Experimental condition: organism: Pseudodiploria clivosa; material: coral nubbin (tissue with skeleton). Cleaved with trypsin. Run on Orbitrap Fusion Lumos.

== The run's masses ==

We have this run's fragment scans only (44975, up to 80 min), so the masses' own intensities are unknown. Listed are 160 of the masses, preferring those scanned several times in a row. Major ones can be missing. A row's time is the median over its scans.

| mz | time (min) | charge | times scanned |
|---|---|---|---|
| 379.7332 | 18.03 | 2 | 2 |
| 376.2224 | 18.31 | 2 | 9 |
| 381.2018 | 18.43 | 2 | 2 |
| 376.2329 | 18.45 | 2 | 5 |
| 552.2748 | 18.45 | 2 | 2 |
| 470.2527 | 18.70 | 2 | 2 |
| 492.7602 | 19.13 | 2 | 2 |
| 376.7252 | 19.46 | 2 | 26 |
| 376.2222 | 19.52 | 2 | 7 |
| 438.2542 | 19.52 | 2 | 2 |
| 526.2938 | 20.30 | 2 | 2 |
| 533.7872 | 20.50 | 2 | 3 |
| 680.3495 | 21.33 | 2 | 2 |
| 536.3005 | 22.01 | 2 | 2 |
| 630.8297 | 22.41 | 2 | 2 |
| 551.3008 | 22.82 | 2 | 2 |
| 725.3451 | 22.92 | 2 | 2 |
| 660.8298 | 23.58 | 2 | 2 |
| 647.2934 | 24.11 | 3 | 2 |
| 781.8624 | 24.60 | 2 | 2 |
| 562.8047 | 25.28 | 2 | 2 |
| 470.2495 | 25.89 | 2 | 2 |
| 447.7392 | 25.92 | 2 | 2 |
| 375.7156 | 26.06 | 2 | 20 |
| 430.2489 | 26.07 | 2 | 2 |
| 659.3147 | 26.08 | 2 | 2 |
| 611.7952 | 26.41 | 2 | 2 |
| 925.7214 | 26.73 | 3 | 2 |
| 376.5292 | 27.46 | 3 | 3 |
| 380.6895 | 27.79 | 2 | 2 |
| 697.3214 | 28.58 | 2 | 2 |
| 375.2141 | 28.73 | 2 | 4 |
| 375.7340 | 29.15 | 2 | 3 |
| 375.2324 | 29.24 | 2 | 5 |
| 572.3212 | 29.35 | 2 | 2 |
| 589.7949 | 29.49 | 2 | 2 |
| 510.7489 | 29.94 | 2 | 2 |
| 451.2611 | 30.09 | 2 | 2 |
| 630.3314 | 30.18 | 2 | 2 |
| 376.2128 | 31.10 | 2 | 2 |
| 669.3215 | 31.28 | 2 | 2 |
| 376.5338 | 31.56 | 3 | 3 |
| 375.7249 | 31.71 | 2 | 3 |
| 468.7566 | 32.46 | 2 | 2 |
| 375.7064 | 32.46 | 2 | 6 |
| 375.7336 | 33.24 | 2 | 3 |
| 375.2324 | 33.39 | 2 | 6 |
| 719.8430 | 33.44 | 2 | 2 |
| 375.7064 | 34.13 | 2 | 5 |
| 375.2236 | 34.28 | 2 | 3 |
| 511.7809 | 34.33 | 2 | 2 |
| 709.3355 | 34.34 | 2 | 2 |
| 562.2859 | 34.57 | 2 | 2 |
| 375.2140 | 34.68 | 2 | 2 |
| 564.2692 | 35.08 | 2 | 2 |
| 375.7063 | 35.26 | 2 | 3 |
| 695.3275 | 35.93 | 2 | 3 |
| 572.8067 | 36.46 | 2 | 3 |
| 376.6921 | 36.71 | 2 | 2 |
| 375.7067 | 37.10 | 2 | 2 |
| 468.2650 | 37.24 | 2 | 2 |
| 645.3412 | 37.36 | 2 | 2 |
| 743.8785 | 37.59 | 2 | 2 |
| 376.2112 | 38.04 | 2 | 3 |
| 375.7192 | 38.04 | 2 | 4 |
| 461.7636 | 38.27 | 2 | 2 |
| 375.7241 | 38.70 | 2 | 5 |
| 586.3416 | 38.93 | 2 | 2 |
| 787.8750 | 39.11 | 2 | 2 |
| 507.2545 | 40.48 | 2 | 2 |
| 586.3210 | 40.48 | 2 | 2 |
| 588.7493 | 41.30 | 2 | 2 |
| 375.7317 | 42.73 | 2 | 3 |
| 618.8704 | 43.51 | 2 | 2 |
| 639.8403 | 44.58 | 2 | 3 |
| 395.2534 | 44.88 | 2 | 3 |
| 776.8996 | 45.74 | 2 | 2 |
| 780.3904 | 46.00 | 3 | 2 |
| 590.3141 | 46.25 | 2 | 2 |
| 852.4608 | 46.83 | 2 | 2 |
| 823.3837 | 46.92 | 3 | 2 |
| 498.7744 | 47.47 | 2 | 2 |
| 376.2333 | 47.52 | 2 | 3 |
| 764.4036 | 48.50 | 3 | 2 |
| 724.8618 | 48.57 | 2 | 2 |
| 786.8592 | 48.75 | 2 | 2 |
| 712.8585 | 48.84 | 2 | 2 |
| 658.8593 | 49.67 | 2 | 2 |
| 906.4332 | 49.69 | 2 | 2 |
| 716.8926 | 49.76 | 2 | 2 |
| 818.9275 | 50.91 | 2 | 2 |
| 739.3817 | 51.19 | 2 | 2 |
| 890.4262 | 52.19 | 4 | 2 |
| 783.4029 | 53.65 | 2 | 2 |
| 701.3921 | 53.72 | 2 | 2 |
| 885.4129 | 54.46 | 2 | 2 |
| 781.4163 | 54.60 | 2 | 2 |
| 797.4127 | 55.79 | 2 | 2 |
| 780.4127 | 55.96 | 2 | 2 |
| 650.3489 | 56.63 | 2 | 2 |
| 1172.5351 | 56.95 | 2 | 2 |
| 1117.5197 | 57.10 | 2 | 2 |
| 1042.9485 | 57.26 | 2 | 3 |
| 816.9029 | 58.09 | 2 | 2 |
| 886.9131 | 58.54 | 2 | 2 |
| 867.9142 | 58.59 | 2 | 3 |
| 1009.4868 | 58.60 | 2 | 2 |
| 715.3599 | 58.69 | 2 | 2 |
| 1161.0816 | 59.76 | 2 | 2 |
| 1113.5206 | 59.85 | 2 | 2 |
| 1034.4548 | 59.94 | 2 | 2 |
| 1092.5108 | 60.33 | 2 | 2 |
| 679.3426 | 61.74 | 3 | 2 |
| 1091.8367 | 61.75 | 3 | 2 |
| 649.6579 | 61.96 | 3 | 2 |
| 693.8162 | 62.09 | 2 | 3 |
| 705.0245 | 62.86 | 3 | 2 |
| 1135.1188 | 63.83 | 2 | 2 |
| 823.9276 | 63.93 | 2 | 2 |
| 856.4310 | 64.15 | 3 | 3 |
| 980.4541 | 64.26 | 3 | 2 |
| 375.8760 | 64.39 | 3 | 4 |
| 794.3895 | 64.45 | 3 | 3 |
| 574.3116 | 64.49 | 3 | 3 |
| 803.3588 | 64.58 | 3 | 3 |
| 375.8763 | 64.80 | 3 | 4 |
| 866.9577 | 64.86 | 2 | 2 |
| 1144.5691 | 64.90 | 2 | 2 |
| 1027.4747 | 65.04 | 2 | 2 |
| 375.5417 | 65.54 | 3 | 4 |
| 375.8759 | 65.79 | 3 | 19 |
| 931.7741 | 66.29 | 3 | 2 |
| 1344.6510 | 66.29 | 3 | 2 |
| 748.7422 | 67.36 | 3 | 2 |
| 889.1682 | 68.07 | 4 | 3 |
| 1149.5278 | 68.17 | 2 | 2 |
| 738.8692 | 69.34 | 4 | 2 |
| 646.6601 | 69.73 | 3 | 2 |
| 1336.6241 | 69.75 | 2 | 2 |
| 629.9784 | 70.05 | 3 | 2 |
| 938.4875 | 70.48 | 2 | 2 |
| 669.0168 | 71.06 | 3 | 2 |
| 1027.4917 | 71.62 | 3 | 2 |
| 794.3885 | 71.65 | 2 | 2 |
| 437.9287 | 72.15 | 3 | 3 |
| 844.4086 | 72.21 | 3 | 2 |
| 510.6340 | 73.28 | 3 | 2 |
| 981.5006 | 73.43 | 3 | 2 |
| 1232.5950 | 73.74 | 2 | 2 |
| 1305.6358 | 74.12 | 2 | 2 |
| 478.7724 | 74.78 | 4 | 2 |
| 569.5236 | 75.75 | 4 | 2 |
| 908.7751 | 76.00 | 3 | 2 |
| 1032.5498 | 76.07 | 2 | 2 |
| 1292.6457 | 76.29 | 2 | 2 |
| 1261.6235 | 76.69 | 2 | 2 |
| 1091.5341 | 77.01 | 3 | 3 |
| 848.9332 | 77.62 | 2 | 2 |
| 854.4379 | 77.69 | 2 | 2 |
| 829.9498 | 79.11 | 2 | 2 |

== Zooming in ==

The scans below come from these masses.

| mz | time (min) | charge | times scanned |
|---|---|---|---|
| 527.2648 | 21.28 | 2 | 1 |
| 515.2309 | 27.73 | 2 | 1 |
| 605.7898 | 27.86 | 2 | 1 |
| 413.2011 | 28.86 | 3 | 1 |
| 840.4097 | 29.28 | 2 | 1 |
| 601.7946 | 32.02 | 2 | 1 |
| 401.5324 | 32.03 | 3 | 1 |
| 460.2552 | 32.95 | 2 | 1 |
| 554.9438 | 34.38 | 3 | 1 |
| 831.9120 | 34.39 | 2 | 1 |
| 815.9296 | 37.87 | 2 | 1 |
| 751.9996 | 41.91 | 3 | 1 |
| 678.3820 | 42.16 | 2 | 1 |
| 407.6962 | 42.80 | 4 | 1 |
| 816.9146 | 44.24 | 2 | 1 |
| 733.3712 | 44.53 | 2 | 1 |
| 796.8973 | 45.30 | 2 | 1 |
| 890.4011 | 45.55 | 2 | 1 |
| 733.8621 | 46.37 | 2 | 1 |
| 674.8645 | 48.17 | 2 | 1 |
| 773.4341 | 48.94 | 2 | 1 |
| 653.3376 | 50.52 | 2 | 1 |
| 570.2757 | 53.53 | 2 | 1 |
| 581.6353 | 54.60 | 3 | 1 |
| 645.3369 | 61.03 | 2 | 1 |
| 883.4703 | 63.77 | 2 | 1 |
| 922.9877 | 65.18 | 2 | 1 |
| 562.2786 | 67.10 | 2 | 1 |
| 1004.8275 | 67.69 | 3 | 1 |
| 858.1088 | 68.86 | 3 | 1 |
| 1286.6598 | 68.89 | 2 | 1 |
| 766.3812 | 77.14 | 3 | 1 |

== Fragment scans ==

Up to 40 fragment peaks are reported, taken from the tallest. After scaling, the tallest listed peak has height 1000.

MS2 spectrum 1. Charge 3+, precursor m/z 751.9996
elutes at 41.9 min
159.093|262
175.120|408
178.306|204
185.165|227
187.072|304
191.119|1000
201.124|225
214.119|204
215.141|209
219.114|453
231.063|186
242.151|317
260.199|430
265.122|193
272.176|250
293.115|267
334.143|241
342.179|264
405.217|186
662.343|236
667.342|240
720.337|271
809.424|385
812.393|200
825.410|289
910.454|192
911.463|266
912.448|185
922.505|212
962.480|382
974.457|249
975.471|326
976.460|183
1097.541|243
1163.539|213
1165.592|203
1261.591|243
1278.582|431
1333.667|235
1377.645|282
Fragment annotation:
- 191.119: a2
- 219.114: b2
- 1278.582: y11
- 260.199: y2
- 962.480: y8
- 825.410: y7
- 1377.645: y12
- 334.143: b3
- 662.343: y6
- 1163.539: y10
Sequence: FADDGEELVN(+0.98)SNHYASDEIK (probable); or FADDGEELVNSN(+0.98)HYASDEIK (unlikely)
Too few site-determining ions to place the modification firmly.

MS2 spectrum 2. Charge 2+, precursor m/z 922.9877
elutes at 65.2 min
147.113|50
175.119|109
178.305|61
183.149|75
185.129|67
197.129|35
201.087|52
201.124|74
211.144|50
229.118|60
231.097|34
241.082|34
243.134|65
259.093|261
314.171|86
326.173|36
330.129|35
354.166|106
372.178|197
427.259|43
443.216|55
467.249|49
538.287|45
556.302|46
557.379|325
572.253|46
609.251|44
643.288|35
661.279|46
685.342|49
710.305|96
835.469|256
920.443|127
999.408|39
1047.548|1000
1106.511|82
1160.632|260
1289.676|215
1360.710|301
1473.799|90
Fragment annotation:
- 1047.548: y9
- 557.379: y5
- 1360.710: y12
- 259.093: b2
- 1160.632: y10
- 835.469: y7
- 1289.676: y11
- 372.178: b3
- 175.119: y1
- 354.166: b3-H2O
- 1473.799: y13
- 314.171: internal LAE
- 183.149: internal IP-CO
- 185.129: internal LA
- 243.134: internal EL
- 201.087: internal AE
- 211.144: internal IP
- 467.249: b4-H2O
- 685.342: b6
- 556.302: b5
- 538.287: b5-H2O
- 427.259: internal ELLA
- 326.173: internal IPN(+0.98)
- 231.097: a2
- 241.082: b2-H2O
Sequence: EELLAEIPN(+0.98)YDGLIVR (confident)

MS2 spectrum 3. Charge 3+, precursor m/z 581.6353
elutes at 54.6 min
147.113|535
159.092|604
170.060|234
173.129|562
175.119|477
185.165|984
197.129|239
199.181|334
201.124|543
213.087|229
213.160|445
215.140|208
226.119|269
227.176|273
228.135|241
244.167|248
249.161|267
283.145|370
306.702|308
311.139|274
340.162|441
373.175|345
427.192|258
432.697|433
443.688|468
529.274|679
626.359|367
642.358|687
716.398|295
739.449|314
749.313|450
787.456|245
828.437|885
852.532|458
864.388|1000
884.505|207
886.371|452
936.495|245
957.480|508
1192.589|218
Fragment annotation:
- 185.165: a2
- 828.437: y6
- 642.358: y5
- 529.274: y4
- 159.092: immonium W
- 957.480: y7
- 213.160: b2
- 340.162: internal PGGQ
- 373.175: y3
- 427.192: internal PGGQS
Sequence: VLPGGQSFEWLRPQE (probable)

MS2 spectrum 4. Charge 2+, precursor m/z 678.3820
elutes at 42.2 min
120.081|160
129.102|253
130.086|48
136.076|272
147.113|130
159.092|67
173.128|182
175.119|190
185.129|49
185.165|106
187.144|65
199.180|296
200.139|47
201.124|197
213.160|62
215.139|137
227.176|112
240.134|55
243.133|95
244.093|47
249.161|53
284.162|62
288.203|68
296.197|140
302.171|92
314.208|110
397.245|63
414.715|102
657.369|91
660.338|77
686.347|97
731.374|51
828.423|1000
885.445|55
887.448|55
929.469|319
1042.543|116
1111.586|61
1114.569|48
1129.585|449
Fragment annotation:
- 828.423: y7
- 1129.585: y10
- 929.469: y8
- 199.180: a2
- 201.124: internal LS
- 175.119: y1
- 173.128: internal LS-CO
- 296.197: b3-H2O
- 215.139: internal LT
- 227.176: b2
- 314.208: b3
- 414.715: y7++
- 302.171: internal SLT
- 660.338: y5
- 187.144: internal LT-CO
- 284.162: internal SLT-H2O
- 731.374: y6
Sequence: LLSLTPAQVEER (confident)

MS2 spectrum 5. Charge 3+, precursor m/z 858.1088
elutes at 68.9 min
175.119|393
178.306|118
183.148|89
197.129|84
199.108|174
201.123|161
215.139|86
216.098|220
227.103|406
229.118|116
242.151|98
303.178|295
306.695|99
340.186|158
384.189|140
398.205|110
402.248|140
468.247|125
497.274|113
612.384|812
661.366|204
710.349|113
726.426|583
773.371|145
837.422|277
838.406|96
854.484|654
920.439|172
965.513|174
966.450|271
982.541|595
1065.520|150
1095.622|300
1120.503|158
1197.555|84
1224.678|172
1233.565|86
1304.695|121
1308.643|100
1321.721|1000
Fragment annotation: -
Sequence: unknown

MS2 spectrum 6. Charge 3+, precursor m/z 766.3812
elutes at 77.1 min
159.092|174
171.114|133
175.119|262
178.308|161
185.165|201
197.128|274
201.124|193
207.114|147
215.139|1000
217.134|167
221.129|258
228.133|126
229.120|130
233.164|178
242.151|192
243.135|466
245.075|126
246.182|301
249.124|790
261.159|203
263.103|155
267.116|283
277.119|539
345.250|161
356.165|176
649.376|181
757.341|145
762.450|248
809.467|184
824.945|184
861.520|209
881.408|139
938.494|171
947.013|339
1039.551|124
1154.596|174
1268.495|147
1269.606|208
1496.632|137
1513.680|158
Fragment annotation:
- 215.139: a2
- 243.135: b2
- 246.182: y2
- 809.467: y7
- 1154.596: y10
- 938.494: y8
- 345.250: y3
- 1039.551: y9
Sequence: EIIYKFYEGDTENNHVVVK (probable)

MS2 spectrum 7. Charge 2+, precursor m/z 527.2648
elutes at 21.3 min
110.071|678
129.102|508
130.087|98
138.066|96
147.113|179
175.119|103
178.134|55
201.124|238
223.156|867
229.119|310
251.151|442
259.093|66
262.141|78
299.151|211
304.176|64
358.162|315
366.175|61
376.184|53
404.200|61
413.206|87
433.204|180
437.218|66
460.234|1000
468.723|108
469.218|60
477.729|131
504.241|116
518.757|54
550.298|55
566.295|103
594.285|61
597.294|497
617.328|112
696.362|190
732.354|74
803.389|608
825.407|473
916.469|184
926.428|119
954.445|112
Fragment annotation:
- 460.234: y4
- 110.071: immonium H
- 597.294: y5
- 825.407: y7
- 358.162: b3
- 229.119: b2
- 201.124: a2
- 299.151: y5++
- 696.362: y6
- 477.729: y8++
- 954.445: y8
- 468.723: y8-H2O++
- 175.119: y1
- 566.295: a5
- 413.206: y7++
- 259.093: internal EE
- 366.175: internal EVH
- 404.200: y7-H2O++
- 594.285: b5
- 469.218: y8-NH3++
Sequence: VEEVHPMGR (confident)

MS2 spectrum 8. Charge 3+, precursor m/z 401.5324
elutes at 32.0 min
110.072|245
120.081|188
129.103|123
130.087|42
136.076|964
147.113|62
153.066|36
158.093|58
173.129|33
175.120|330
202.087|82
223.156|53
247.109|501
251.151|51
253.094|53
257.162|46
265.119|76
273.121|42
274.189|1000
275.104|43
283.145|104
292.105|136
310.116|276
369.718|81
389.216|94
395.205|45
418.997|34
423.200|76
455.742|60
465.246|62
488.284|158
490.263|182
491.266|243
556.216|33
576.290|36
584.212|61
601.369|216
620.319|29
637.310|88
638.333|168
Fragment annotation:
- 274.189: y2
- 136.076: immonium Y
- 175.120: y1
- 310.116: internal GDH
- 110.072: immonium H
- 601.369: y5
- 488.284: y4
- 389.216: y3
- 369.718: y6++
- 423.200: internal GDHL
- 265.119: a2
- 465.246: internal DHLV
- 584.212: b5-H2O
- 455.742: y8++
- 158.093: y1-NH3
- 223.156: internal HL-CO
- 253.094: internal DH
- 251.151: internal HL
- 257.162: y2-NH3
- 275.104: b2-H2O
Sequence: EYGDHLVN(+0.98)VR (confident)

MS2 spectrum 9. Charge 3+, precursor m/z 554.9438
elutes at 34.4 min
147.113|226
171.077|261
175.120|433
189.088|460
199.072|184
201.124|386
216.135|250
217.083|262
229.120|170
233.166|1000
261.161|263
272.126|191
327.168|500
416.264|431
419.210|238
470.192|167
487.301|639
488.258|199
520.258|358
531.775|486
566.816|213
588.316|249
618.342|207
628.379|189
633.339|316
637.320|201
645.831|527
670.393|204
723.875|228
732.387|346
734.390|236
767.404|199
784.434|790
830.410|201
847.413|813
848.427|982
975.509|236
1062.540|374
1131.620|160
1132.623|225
Fragment annotation:
- 847.413: y7
- 487.301: y4
- 645.831: y11++
- 531.775: y9++
- 189.088: a2
- 175.120: y1
- 416.264: y3
- 201.124: internal LS
- 1062.540: y9
- 732.387: y6
- 217.083: b2
- 216.135: internal SK
- 588.316: y10++
- 975.509: y8
- 723.875: y13++
- 618.342: y5
- 637.320: y11-NH3++
- 488.258: y8++
- 272.126: internal GVD
- 199.072: b2-H2O
- 229.120: internal DL
- 470.192: b5-H2O
Sequence: ESGVDLSKDNMALQR (confident)

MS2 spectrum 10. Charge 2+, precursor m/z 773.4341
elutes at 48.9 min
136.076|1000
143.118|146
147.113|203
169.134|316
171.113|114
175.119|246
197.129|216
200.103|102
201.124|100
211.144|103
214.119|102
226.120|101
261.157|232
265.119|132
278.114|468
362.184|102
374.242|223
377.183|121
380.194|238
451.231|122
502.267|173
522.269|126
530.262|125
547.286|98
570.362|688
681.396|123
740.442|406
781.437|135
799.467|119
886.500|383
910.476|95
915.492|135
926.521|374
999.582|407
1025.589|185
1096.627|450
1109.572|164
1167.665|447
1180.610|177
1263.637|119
Fragment annotation:
- 136.076: immonium Y
- 570.362: y5
- 278.114: internal YN
- 999.582: y9
- 886.500: y8
- 169.134: internal PV-CO
- 261.157: y2
- 374.242: y3
- 197.129: internal PV
- 147.113: y1
- 143.118: a2
- 530.262: b5-NH3
- 681.396: y6-NH3
- 377.183: internal YNV
- 799.467: y7
- 171.113: b2
- 214.119: internal NV
- 226.120: internal QP
- 201.124: internal LS
- 547.286: b5
Sequence: GIYNVLSTQPVLNK (possible); or GLYNVLSTQPVLNK (possible)
Mass alone cannot separate the I and L versions.

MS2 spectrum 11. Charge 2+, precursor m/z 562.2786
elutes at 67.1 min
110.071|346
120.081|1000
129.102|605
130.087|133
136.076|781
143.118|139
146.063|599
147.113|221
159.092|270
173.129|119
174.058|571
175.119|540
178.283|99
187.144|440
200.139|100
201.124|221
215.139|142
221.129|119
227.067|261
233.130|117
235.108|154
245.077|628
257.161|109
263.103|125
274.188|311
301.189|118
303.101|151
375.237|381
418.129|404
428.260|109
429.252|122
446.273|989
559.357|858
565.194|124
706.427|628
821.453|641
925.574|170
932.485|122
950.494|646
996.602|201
Fragment annotation:
- 120.081: immonium F
- 446.273: y4
- 559.357: y5
- 950.494: y8
- 821.453: y7
- 245.077: internal ED
- 706.427: y6
- 146.063: a1
- 174.058: b1
- 175.119: y1
- 418.129: b3
- 375.237: y3
- 274.188: y2
- 227.067: internal ED-H2O
- 201.124: internal TV
- 235.108: internal DF-CO
- 303.101: b2
- 263.103: internal DF
- 565.194: b4
- 932.485: y8-H2O
- 173.129: internal TV-CO
- 257.161: y2-NH3
- 428.260: y4-H2O
Sequence: (+42.01)-MEDFLATVR (confident)

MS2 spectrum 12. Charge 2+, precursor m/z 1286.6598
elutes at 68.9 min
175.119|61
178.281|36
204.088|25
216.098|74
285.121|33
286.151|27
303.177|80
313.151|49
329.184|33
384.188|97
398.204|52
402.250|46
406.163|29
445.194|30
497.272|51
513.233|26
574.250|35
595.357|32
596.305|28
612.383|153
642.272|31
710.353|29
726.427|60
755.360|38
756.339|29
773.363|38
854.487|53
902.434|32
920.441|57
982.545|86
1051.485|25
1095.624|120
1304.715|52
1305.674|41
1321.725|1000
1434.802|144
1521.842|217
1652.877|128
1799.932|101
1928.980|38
Fragment annotation: -
Sequence: unknown

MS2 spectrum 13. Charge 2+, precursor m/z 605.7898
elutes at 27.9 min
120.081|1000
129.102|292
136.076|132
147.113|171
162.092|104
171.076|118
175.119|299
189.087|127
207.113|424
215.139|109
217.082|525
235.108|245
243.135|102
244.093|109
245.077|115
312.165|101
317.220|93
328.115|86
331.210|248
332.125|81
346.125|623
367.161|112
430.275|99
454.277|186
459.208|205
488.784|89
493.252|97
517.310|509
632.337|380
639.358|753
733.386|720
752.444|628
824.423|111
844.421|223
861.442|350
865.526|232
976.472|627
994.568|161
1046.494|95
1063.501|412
Fragment annotation:
- 120.081: immonium F
- 733.386: y7
- 976.472: y9
- 217.082: internal TD
- 517.310: y5
- 207.113: a2
- 1063.501: y10
- 632.337: y6
- 861.442: y8
- 175.119: y1
- 331.210: y3
- 235.108: b2
- 844.421: y8-NH3
- 189.087: internal TD-CO
- 244.093: internal DQ
- 430.275: y4
- 332.125: b3-H2O
Sequence: FSDQTDSVGVR (confident)

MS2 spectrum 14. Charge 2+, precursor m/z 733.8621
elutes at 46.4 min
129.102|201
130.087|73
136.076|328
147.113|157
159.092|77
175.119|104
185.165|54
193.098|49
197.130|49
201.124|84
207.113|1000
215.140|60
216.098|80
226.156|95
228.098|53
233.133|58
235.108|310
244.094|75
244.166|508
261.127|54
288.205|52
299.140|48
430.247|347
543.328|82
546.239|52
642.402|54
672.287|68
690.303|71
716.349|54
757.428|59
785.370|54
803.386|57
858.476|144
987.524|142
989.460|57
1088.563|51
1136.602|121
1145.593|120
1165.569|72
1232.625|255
Fragment annotation:
- 207.113: a2
- 244.166: y2
- 430.247: y3
- 235.108: b2
- 1232.625: y11
- 129.102: y1-H2O
- 147.113: y1
- 858.476: y7
- 987.524: y8
- 1145.593: y10
- 226.156: y2-H2O
- 543.328: y4
- 159.092: immonium W
- 130.087: y1-NH3
- 757.428: y6
- 642.402: y5
- 1088.563: y9
Sequence: SFSGTETN(+0.98)VIWPK (confident)

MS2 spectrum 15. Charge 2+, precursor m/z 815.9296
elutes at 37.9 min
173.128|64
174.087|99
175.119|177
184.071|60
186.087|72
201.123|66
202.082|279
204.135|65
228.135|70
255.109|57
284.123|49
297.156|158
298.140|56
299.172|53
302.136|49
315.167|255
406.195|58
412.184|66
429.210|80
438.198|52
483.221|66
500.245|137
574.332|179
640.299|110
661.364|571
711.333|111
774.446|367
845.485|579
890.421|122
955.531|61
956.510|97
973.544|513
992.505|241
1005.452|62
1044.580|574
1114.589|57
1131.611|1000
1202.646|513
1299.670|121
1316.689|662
Fragment annotation:
- 1131.611: y12
- 1316.689: y14
- 845.485: y9
- 1044.580: y11
- 661.364: y7
- 1202.646: y13
- 973.544: y10
- 774.446: y8
- 202.082: b2
- 315.167: b3
- 574.332: y6
- 175.119: y1
- 297.156: b3-H2O
- 500.245: b5
- 1299.670: y14-NH3
- 640.299: b7-H2O
- 174.087: a2
- 956.510: y10-NH3
- 429.210: b4
- 186.087: internal NA
- 228.135: internal LN
- 412.184: b4-NH3
- 483.221: b5-NH3
- 201.123: internal SL
- 173.128: internal SL-CO
- 955.531: y10-H2O
- 184.071: b2-H2O
- 1114.589: y12-NH3
- 298.140: b3-NH3
- 299.172: internal LNA
Sequence: NSLNASAQAISGTGALR (confident)

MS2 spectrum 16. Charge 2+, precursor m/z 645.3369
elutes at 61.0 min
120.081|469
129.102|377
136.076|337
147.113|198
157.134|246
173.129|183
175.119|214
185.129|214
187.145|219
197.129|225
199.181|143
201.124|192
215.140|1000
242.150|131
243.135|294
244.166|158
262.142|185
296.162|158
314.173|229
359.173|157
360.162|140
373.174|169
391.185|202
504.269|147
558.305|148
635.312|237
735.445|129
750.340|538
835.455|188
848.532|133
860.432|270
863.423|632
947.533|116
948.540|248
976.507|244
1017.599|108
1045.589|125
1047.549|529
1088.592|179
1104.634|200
Fragment annotation:
- 215.140: a2
- 863.423: y7
- 750.340: y6
- 1047.549: y9
- 129.102: y1-H2O
- 243.135: b2
- 157.134: internal LA-CO
- 976.507: y8
- 635.312: y5
- 314.173: b3
- 185.129: internal LA
- 391.185: y3
- 147.113: y1
- 262.142: y2
- 373.174: y3-H2O
- 296.162: b3-H2O
- 504.269: y4
- 360.162: internal IDM
Sequence: ELALIDMIEDK (confident)

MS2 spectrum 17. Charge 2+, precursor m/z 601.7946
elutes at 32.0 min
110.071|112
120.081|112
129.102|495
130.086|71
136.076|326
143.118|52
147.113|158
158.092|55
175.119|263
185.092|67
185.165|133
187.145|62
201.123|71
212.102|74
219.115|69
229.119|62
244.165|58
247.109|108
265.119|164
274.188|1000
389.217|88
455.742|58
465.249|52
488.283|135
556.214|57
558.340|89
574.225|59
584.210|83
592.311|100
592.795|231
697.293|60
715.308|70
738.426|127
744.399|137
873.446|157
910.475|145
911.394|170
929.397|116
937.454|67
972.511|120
The same neutral mass as scan 8, in a different charge state and at about the same time. Shared peaks include scan 8's y1, y2, y3, y4 and y8++.
Fragment annotation:
- 274.188: y2
- 136.076: immonium Y
- 175.119: y1
- 592.795: parent-H2O++
- 911.394: b8-H2O
- 265.119: a2
- 910.475: y8
- 488.283: y4
- 738.426: y6
- 929.397: b8
- 110.071: immonium H
- 389.217: y3
- 584.210: b5-H2O
- 715.308: b6
- 697.293: b6-H2O
- 455.742: y8++
- 158.092: y1-NH3
- 465.249: internal DHLV
Sequence: EYGDHLVN(+0.98)VR (confident)

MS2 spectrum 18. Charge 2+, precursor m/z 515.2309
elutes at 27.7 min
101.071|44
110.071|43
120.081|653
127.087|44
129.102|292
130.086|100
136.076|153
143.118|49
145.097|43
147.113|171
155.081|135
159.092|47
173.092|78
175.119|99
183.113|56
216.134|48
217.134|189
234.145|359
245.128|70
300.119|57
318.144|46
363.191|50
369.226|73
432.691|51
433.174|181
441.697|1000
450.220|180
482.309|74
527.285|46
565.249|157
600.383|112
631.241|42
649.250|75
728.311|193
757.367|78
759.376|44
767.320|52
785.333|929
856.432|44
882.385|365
Fragment annotation:
- 441.697: y8++
- 785.333: y7
- 120.081: immonium F
- 882.385: y8
- 234.145: y2
- 129.102: y1-H2O
- 728.311: y6
- 217.134: a2
- 433.174: internal PGYD
- 450.220: y4
- 147.113: y1
- 565.249: y5
- 136.076: immonium Y
- 155.081: internal PG
- 130.086: y1-NH3
- 649.250: internal PGYDSE
- 245.128: b2
- 767.320: y7-H2O
- 432.691: y8-H2O++
- 363.191: y3
- 216.134: y2-H2O
- 318.144: internal PGY
- 127.087: internal PG-CO
Sequence: FPGYDSESK (confident)

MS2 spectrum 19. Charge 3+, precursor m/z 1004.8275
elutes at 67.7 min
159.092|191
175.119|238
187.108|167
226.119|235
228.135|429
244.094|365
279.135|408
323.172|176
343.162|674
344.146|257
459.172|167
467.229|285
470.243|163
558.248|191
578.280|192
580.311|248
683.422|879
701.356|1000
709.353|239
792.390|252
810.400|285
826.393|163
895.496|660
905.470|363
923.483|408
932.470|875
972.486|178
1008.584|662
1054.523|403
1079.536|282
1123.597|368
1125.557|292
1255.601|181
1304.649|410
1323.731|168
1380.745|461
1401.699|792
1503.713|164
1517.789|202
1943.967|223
Fragment annotation:
- 701.356: y13++
- 1401.699: y13
- 1304.649: y26-H2O++
- 1125.557: b23++
Sequence: DAAEQLGTAGGAIVEEVSVPMHSDGVRIFG (unlikely); or SSSQDGGIPLSQLTHNTSFLTGMYDINK as its M+1 isotope (unlikely)
Another sequence also explains some of the peaks.

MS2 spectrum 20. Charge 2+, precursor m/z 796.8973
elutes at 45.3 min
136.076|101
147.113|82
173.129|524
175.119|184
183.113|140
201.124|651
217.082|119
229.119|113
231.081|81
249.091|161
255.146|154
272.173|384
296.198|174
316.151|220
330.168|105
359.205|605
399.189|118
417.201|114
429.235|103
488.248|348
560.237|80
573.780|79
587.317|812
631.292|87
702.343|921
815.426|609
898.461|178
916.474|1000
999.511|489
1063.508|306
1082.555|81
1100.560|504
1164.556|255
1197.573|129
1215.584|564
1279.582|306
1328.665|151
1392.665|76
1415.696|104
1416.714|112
Fragment annotation:
- 916.474: y8
- 702.343: y6
- 587.317: y5
- 201.124: b2
- 815.426: y7
- 359.205: y3
- 1215.584: y11-CH4SO
- 173.129: a2
- 1100.560: y10-CH4SO
- 999.511: y9-CH4SO
- 272.173: y2
- 488.248: y4
- 1063.508: y9
- 1279.582: y11
- 1164.556: y10
- 316.151: internal SLN(+0.98)
- 175.119: y1
- 898.461: y8-H2O
- 296.198: b3-H2O
- 249.091: internal TM(+15.99)
- 255.146: y2-NH3
- 1328.665: y12-CH4SO
- 183.113: b2-H2O
- 217.082: internal N(+0.98)T
- 417.201: internal SLN(+0.98)T
- 229.119: internal LN(+0.98)
- 330.168: internal LN(+0.98)T
- 1415.696: y13-CH4SO
- 429.235: b4
- 631.292: y11-H2O++
- 231.081: internal TM(+15.99)-H2O
- 573.780: y10-H2O++
- 1392.665: y12
Sequence: ISLN(+0.98)TM(+15.99)TLN(+0.98)VESPR (confident)

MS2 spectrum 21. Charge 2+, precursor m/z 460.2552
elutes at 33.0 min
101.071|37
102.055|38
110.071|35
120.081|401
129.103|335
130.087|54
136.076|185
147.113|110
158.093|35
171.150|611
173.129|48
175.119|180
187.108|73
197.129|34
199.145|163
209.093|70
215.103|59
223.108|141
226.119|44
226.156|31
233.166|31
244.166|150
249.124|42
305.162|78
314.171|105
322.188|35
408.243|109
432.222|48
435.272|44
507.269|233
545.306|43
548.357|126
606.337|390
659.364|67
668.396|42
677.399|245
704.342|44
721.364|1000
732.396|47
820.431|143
Fragment annotation:
- 721.364: y6
- 171.150: a2
- 120.081: immonium F
- 606.337: y5
- 507.269: y4
- 175.119: y1
- 199.145: b2
- 820.431: y7
- 314.171: b3
- 305.162: y2-NH3
- 187.108: internal VN(+0.98)-CO
- 215.103: internal VN(+0.98)
- 432.222: internal VGQF
- 704.342: y6-NH3
- 101.071: immonium Q
- 158.093: y1-NH3
- 322.188: y2
Sequence: VVN(+0.98)VGQFR (confident)

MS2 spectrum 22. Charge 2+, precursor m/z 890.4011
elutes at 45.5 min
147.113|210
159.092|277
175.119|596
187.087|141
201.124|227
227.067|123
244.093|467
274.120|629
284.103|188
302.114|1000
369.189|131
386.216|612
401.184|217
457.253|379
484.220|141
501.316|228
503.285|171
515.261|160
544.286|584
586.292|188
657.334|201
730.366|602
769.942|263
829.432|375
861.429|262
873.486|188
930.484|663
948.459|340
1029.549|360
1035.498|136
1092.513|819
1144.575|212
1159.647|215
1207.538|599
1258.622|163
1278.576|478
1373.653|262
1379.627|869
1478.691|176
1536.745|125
Fragment annotation:
- 302.114: b2
- 1379.627: y14
- 1092.513: y11
- 274.120: a2
- 1207.538: y12
- 175.119: y1
- 1278.576: y13
- 244.093: internal ADG
- 948.459: y9
- 159.092: immonium W
- 861.429: y8
- 201.124: internal VT
- 401.184: b3
- 657.334: y6
- 284.103: b2-H2O
- 1478.691: y15
- 484.220: b4-H2O
- 1035.498: y10
Sequence: DWVTADGSSGFPAEANR (confident)

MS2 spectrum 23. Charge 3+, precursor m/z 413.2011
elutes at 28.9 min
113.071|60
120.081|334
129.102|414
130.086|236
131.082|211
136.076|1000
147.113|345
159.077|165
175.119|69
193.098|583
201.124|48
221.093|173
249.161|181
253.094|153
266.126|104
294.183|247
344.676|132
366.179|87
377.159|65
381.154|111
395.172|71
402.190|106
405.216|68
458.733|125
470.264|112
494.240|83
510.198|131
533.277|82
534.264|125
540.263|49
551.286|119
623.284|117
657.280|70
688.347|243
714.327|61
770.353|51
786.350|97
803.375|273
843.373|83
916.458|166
Fragment annotation:
- 136.076: immonium Y
- 193.098: internal GY-CO
- 129.102: y1-H2O
- 147.113: y1
- 120.081: immonium F
- 803.375: y6
- 294.183: y2
- 688.347: y5
- 130.086: y1-NH3
- 131.082: a2
- 221.093: internal GY
- 916.458: y7
- 159.077: b2
- 253.094: internal DH
- 344.676: y5++
- 510.198: internal DHQE
- 534.264: y4-NH3
- 458.733: y7++
- 551.286: y4
- 381.154: internal DHQ
- 402.190: y6++
- 266.126: internal HQ
- 786.350: y6-NH3
- 366.179: internal LDH
- 494.240: internal LDHQ
- 533.277: y4-H2O
- 395.172: internal HQE
- 405.216: y3-H2O
- 377.159: internal HQE-H2O
- 540.263: y8++
Sequence: TGYLDHQEFK (confident)

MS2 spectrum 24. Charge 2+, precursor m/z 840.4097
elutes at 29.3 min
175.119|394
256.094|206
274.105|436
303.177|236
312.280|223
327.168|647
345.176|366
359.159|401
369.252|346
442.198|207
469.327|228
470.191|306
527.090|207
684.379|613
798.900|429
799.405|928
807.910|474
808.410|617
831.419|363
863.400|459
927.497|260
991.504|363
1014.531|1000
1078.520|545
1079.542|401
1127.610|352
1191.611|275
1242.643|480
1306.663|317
Fragment annotation:
- 1014.531: y9-CH4SO
- 799.405: y7-CH4SO
- 808.410: parent-CH4SO++ 13C
- 684.379: y6-CH4SO
- 1078.520: y9
- 1242.643: y11-CH4SO
- 807.910: parent-CH4SO++
- 863.400: y7
- 274.105: b3
- 175.119: y1
- 991.504: y8
- 1127.610: y10-CH4SO
- 1306.663: y11
- 470.191: b5-H2O
- 1191.611: y10
- 927.497: y8-CH4SO
- 303.177: y2
- 256.094: b3-H2O
Sequence: ESGVDLSKDNM(+15.99)ALQR as its M+1 isotope (confident)

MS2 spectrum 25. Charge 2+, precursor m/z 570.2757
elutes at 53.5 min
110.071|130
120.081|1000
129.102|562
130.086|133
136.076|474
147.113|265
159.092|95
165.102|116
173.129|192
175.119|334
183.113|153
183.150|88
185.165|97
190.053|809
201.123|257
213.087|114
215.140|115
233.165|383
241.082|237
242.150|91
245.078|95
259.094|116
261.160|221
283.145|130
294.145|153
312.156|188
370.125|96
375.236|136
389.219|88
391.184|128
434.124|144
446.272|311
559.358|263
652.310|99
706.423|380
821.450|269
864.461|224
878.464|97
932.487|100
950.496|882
Compared with scan 11, this peptide measures about 15.99 Da heavier. Shared peaks include scan 11's y1, y3, y4, y5, y6, y7 and y8. Shifted by that mass: that scan's b1 to 190.053, b3 to 434.124.
Fragment annotation:
- 120.081: immonium F
- 950.496: y8
- 190.053: b1
- 233.165: internal FL-CO
- 706.423: y6
- 175.119: y1
- 446.272: y4
- 821.450: y7
- 559.358: y5
- 201.123: internal TV
- 261.160: internal FL
- 173.129: internal TV-CO
- 183.113: internal TV-H2O
- 434.124: b3
- 375.236: y3
- 932.487: y8-H2O
- 370.125: b3-CH4SO
- 245.078: internal ED
Sequence: (+42.01)-M(+15.99)EDFLATVR (confident)

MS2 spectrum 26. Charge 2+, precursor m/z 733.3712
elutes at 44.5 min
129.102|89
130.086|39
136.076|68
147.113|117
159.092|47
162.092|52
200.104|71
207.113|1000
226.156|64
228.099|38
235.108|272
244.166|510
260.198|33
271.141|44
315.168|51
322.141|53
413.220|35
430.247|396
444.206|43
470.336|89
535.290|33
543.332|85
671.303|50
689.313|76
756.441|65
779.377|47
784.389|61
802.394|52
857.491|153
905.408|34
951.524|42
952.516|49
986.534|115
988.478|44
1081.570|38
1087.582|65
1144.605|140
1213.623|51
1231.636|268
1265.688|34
Compared with scan 14, the neutral mass is about 0.98 Da lighter. The peaks in common include that scan's b2, y1, y2, y3 and y4. Shifted by that mass: scan 14's y6 to 756.441, y7 to 857.491, y8 to 986.534, y9 to 1087.582, y10 to 1144.605.
Fragment annotation:
- 207.113: a2
- 244.166: y2
- 430.247: y3
- 235.108: b2
- 1231.636: y11
- 857.491: y7
- 1144.605: y10
- 147.113: y1
- 986.534: y8
- 129.102: y1-H2O
- 543.332: y4
- 756.441: y6
- 1087.582: y9
- 226.156: y2-H2O
- 322.141: b3
- 315.168: internal TNV
- 1213.623: y11-H2O
- 159.092: immonium W
- 130.086: y1-NH3
- 413.220: y3-NH3
- 905.408: b9-H2O
- 535.290: y9-H2O++
Sequence: SFSGTETNVIWPK (confident)

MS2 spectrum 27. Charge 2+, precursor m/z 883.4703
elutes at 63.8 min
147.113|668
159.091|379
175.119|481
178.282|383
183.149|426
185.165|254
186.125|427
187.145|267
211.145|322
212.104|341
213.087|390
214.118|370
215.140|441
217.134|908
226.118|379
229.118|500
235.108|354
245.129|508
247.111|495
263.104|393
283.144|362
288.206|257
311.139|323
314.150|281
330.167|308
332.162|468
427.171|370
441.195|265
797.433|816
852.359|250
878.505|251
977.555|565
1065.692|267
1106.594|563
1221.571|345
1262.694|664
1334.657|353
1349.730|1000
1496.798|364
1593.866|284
Fragment annotation:
- 1349.730: y12
- 797.433: y14++
- 147.113: y1
- 1262.694: y11
- 977.555: y8
- 1106.594: y9
- 332.162: internal PFS
- 1496.798: y13
- 1593.866: y14
- 314.150: internal PFS-H2O
- 878.505: y7
Sequence: TAPFSGVEVFN(+0.98)KDLLK (likely)

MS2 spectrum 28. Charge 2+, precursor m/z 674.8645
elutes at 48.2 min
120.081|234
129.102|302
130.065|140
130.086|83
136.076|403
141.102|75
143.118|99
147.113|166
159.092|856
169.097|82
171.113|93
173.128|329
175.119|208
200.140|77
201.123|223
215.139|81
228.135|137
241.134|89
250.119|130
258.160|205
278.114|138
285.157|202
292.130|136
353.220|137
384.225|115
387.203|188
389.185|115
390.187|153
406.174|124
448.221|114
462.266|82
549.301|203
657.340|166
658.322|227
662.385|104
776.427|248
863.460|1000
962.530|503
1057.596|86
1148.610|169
Fragment annotation:
- 863.460: y8
- 159.092: immonium W
- 962.530: y9
- 173.128: a2
- 776.427: y7
- 201.123: b2
- 175.119: y1
- 258.160: y2-H2O
- 549.301: y5
- 387.203: b3
- 1148.610: y10
- 228.135: internal NL
- 662.385: y6
- 462.266: y4
- 200.140: internal NL-CO
Sequence: SLWVSNLSSVTR (confident)

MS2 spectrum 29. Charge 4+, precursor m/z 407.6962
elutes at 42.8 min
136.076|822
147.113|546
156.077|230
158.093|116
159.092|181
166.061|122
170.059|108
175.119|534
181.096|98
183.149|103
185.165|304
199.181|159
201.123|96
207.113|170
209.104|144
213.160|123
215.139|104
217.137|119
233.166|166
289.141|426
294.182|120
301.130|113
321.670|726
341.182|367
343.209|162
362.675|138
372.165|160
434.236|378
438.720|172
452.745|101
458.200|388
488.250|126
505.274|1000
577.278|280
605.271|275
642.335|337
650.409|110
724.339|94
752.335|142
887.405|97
Fragment annotation:
- 505.274: y5
- 136.076: immonium Y
- 321.670: y6++
- 175.119: y1
- 458.200: b4
- 434.236: y4
- 642.335: y6
- 577.278: y10-NH3++
- 605.271: b5
- 438.720: y8++
- 372.165: internal AYH
- 209.104: internal HA
- 752.335: b6
- 488.250: y5-NH3
- 158.093: y1-NH3
- 301.130: internal YH
- 724.339: a6
Sequence: ADRDFFAYHASTAR (confident)

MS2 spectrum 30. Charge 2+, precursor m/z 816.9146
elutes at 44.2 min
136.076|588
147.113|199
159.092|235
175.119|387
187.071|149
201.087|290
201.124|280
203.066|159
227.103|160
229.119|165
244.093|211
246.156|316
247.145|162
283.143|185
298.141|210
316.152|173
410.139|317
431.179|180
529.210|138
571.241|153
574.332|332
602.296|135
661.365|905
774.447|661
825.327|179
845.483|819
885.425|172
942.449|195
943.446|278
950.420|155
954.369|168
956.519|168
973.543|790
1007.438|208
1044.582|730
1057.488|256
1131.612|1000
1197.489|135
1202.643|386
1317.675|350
Compared with scan 15, the neutral mass is about 1.97 Da heavier. The peaks in common include scan 15's y6, y7, y8, y9, y10, y11, y12 and y13. Moved by the same mass: scan 15's b4 to 431.179.
Fragment annotation:
- 1131.612: y12
- 661.365: y7
- 845.483: y9
- 973.543: y10
- 1044.582: y11
- 774.447: y8
- 175.119: y1
- 1202.643: y13
- 1317.675: y14
- 574.332: y6
- 201.124: internal SL
- 298.141: b3-H2O
- 431.179: b4
- 316.152: b3
- 956.519: y10-NH3
- 229.119: internal LN(+0.98)
- 203.066: b2
- 571.241: b6-H2O
- 187.071: internal N(+0.98)A
Sequence: N(+0.98)SLN(+0.98)ASAQAISGTGALR (confident)

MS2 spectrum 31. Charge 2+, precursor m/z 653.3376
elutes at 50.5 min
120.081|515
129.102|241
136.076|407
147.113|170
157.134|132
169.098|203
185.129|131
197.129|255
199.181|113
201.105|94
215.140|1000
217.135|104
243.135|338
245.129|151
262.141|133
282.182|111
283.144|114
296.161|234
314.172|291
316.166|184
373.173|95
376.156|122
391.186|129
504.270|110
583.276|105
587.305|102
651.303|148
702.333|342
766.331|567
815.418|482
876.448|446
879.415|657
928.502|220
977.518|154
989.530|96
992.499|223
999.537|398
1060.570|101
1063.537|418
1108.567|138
Compared with scan 16, the neutral mass is about 16.00 Da heavier. Recurring here: that scan's b2, b3, y1, y2, y3 and y4. Shifted by that mass: that scan's y5 to 651.303, y6 to 766.331, y7 to 879.415, y8 to 992.499, y9 to 1063.537.
Fragment annotation:
- 215.140: a2
- 879.415: y7
- 766.331: y6
- 815.418: y7-CH4SO
- 1063.537: y9
- 999.537: y9-CH4SO
- 702.333: y6-CH4SO
- 243.135: b2
- 314.172: b3
- 129.102: y1-H2O
- 296.161: b3-H2O
- 992.499: y8
- 928.502: y8-CH4SO
- 147.113: y1
- 651.303: y5
- 262.141: y2
- 157.134: internal LA-CO
- 185.129: internal LA
- 391.186: y3
- 376.156: internal IDM(+15.99)
- 504.270: y4
- 587.305: y5-CH4SO
- 373.173: y3-H2O
Sequence: ELALIDM(+15.99)IEDK (confident)

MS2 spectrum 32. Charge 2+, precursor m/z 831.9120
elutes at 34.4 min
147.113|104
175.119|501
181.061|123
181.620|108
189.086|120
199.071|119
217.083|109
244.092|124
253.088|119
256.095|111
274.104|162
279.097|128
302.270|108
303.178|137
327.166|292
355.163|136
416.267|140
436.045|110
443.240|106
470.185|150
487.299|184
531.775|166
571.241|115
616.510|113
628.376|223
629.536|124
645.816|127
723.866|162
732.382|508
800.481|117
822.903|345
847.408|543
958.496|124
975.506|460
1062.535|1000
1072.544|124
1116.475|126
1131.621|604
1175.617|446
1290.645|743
Same neutral mass as scan 9, in a different charge state and at about the same time. Recurring here: scan 9's y3, y4, y6, y7, y8, y9, y9++ and y13++.
Fragment annotation:
- 1062.535: y9
- 1290.645: y11
- 847.408: y7
- 732.382: y6
- 175.119: y1
- 975.506: y8
- 1175.617: y10
- 822.903: parent-H2O++
- 487.299: y4
- 531.775: y9++
- 274.104: b3
- 723.866: y13++
- 470.185: b5-H2O
- 416.267: y3
- 303.178: y2
- 355.163: b4-H2O
- 189.086: a2
- 199.071: b2-H2O
- 256.095: b3-H2O
- 217.083: b2
Sequence: ESGVDLSKDNMALQR (confident)

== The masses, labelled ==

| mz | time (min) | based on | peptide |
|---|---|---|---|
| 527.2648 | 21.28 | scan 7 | VEEVHPMGR |
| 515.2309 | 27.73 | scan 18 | FPGYDSESK |
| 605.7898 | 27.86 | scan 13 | FSDQTDSVGVR |
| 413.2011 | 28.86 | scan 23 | TGYLDHQEFK |
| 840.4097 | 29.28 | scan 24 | ESGVDLSKDNM(+15.99)ALQR as its M+1 isotope |
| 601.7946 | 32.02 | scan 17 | EYGDHLVN(+0.98)VR |
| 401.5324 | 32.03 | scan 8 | EYGDHLVN(+0.98)VR |
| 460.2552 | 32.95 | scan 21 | VVN(+0.98)VGQFR |
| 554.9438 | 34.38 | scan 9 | ESGVDLSKDNMALQR |
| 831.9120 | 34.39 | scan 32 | ESGVDLSKDNMALQR |
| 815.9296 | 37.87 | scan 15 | NSLNASAQAISGTGALR |
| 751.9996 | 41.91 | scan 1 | FADDGEELVN(+0.98)SNHYASDEIK (site uncertain) |
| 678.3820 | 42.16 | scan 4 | LLSLTPAQVEER |
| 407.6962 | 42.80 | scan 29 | ADRDFFAYHASTAR |
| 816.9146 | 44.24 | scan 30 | N(+0.98)SLN(+0.98)ASAQAISGTGALR |
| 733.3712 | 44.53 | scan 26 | SFSGTETNVIWPK |
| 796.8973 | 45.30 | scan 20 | ISLN(+0.98)TM(+15.99)TLN(+0.98)VESPR |
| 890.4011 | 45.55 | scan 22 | DWVTADGSSGFPAEANR |
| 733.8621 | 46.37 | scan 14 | SFSGTETN(+0.98)VIWPK |
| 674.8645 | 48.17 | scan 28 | SLWVSNLSSVTR |
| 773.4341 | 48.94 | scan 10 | GIYNVLSTQPVLNK (I or L uncertain) |
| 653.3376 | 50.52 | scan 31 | ELALIDM(+15.99)IEDK |
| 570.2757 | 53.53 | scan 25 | (+42.01)-M(+15.99)EDFLATVR |
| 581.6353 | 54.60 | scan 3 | VLPGGQSFEWLRPQE |
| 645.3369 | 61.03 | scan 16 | ELALIDMIEDK |
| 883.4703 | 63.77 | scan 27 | TAPFSGVEVFN(+0.98)KDLLK (uncertain) |
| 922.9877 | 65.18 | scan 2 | EELLAEIPN(+0.98)YDGLIVR |
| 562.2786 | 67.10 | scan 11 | (+42.01)-MEDFLATVR |
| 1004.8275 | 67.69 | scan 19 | DAAEQLGTAGGAIVEEVSVPMHSDGVRIFG (only a guess) |
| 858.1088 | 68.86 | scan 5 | unassigned |
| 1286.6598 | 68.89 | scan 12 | unassigned |
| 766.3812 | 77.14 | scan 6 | EIIYKFYEGDTENNHVVVK |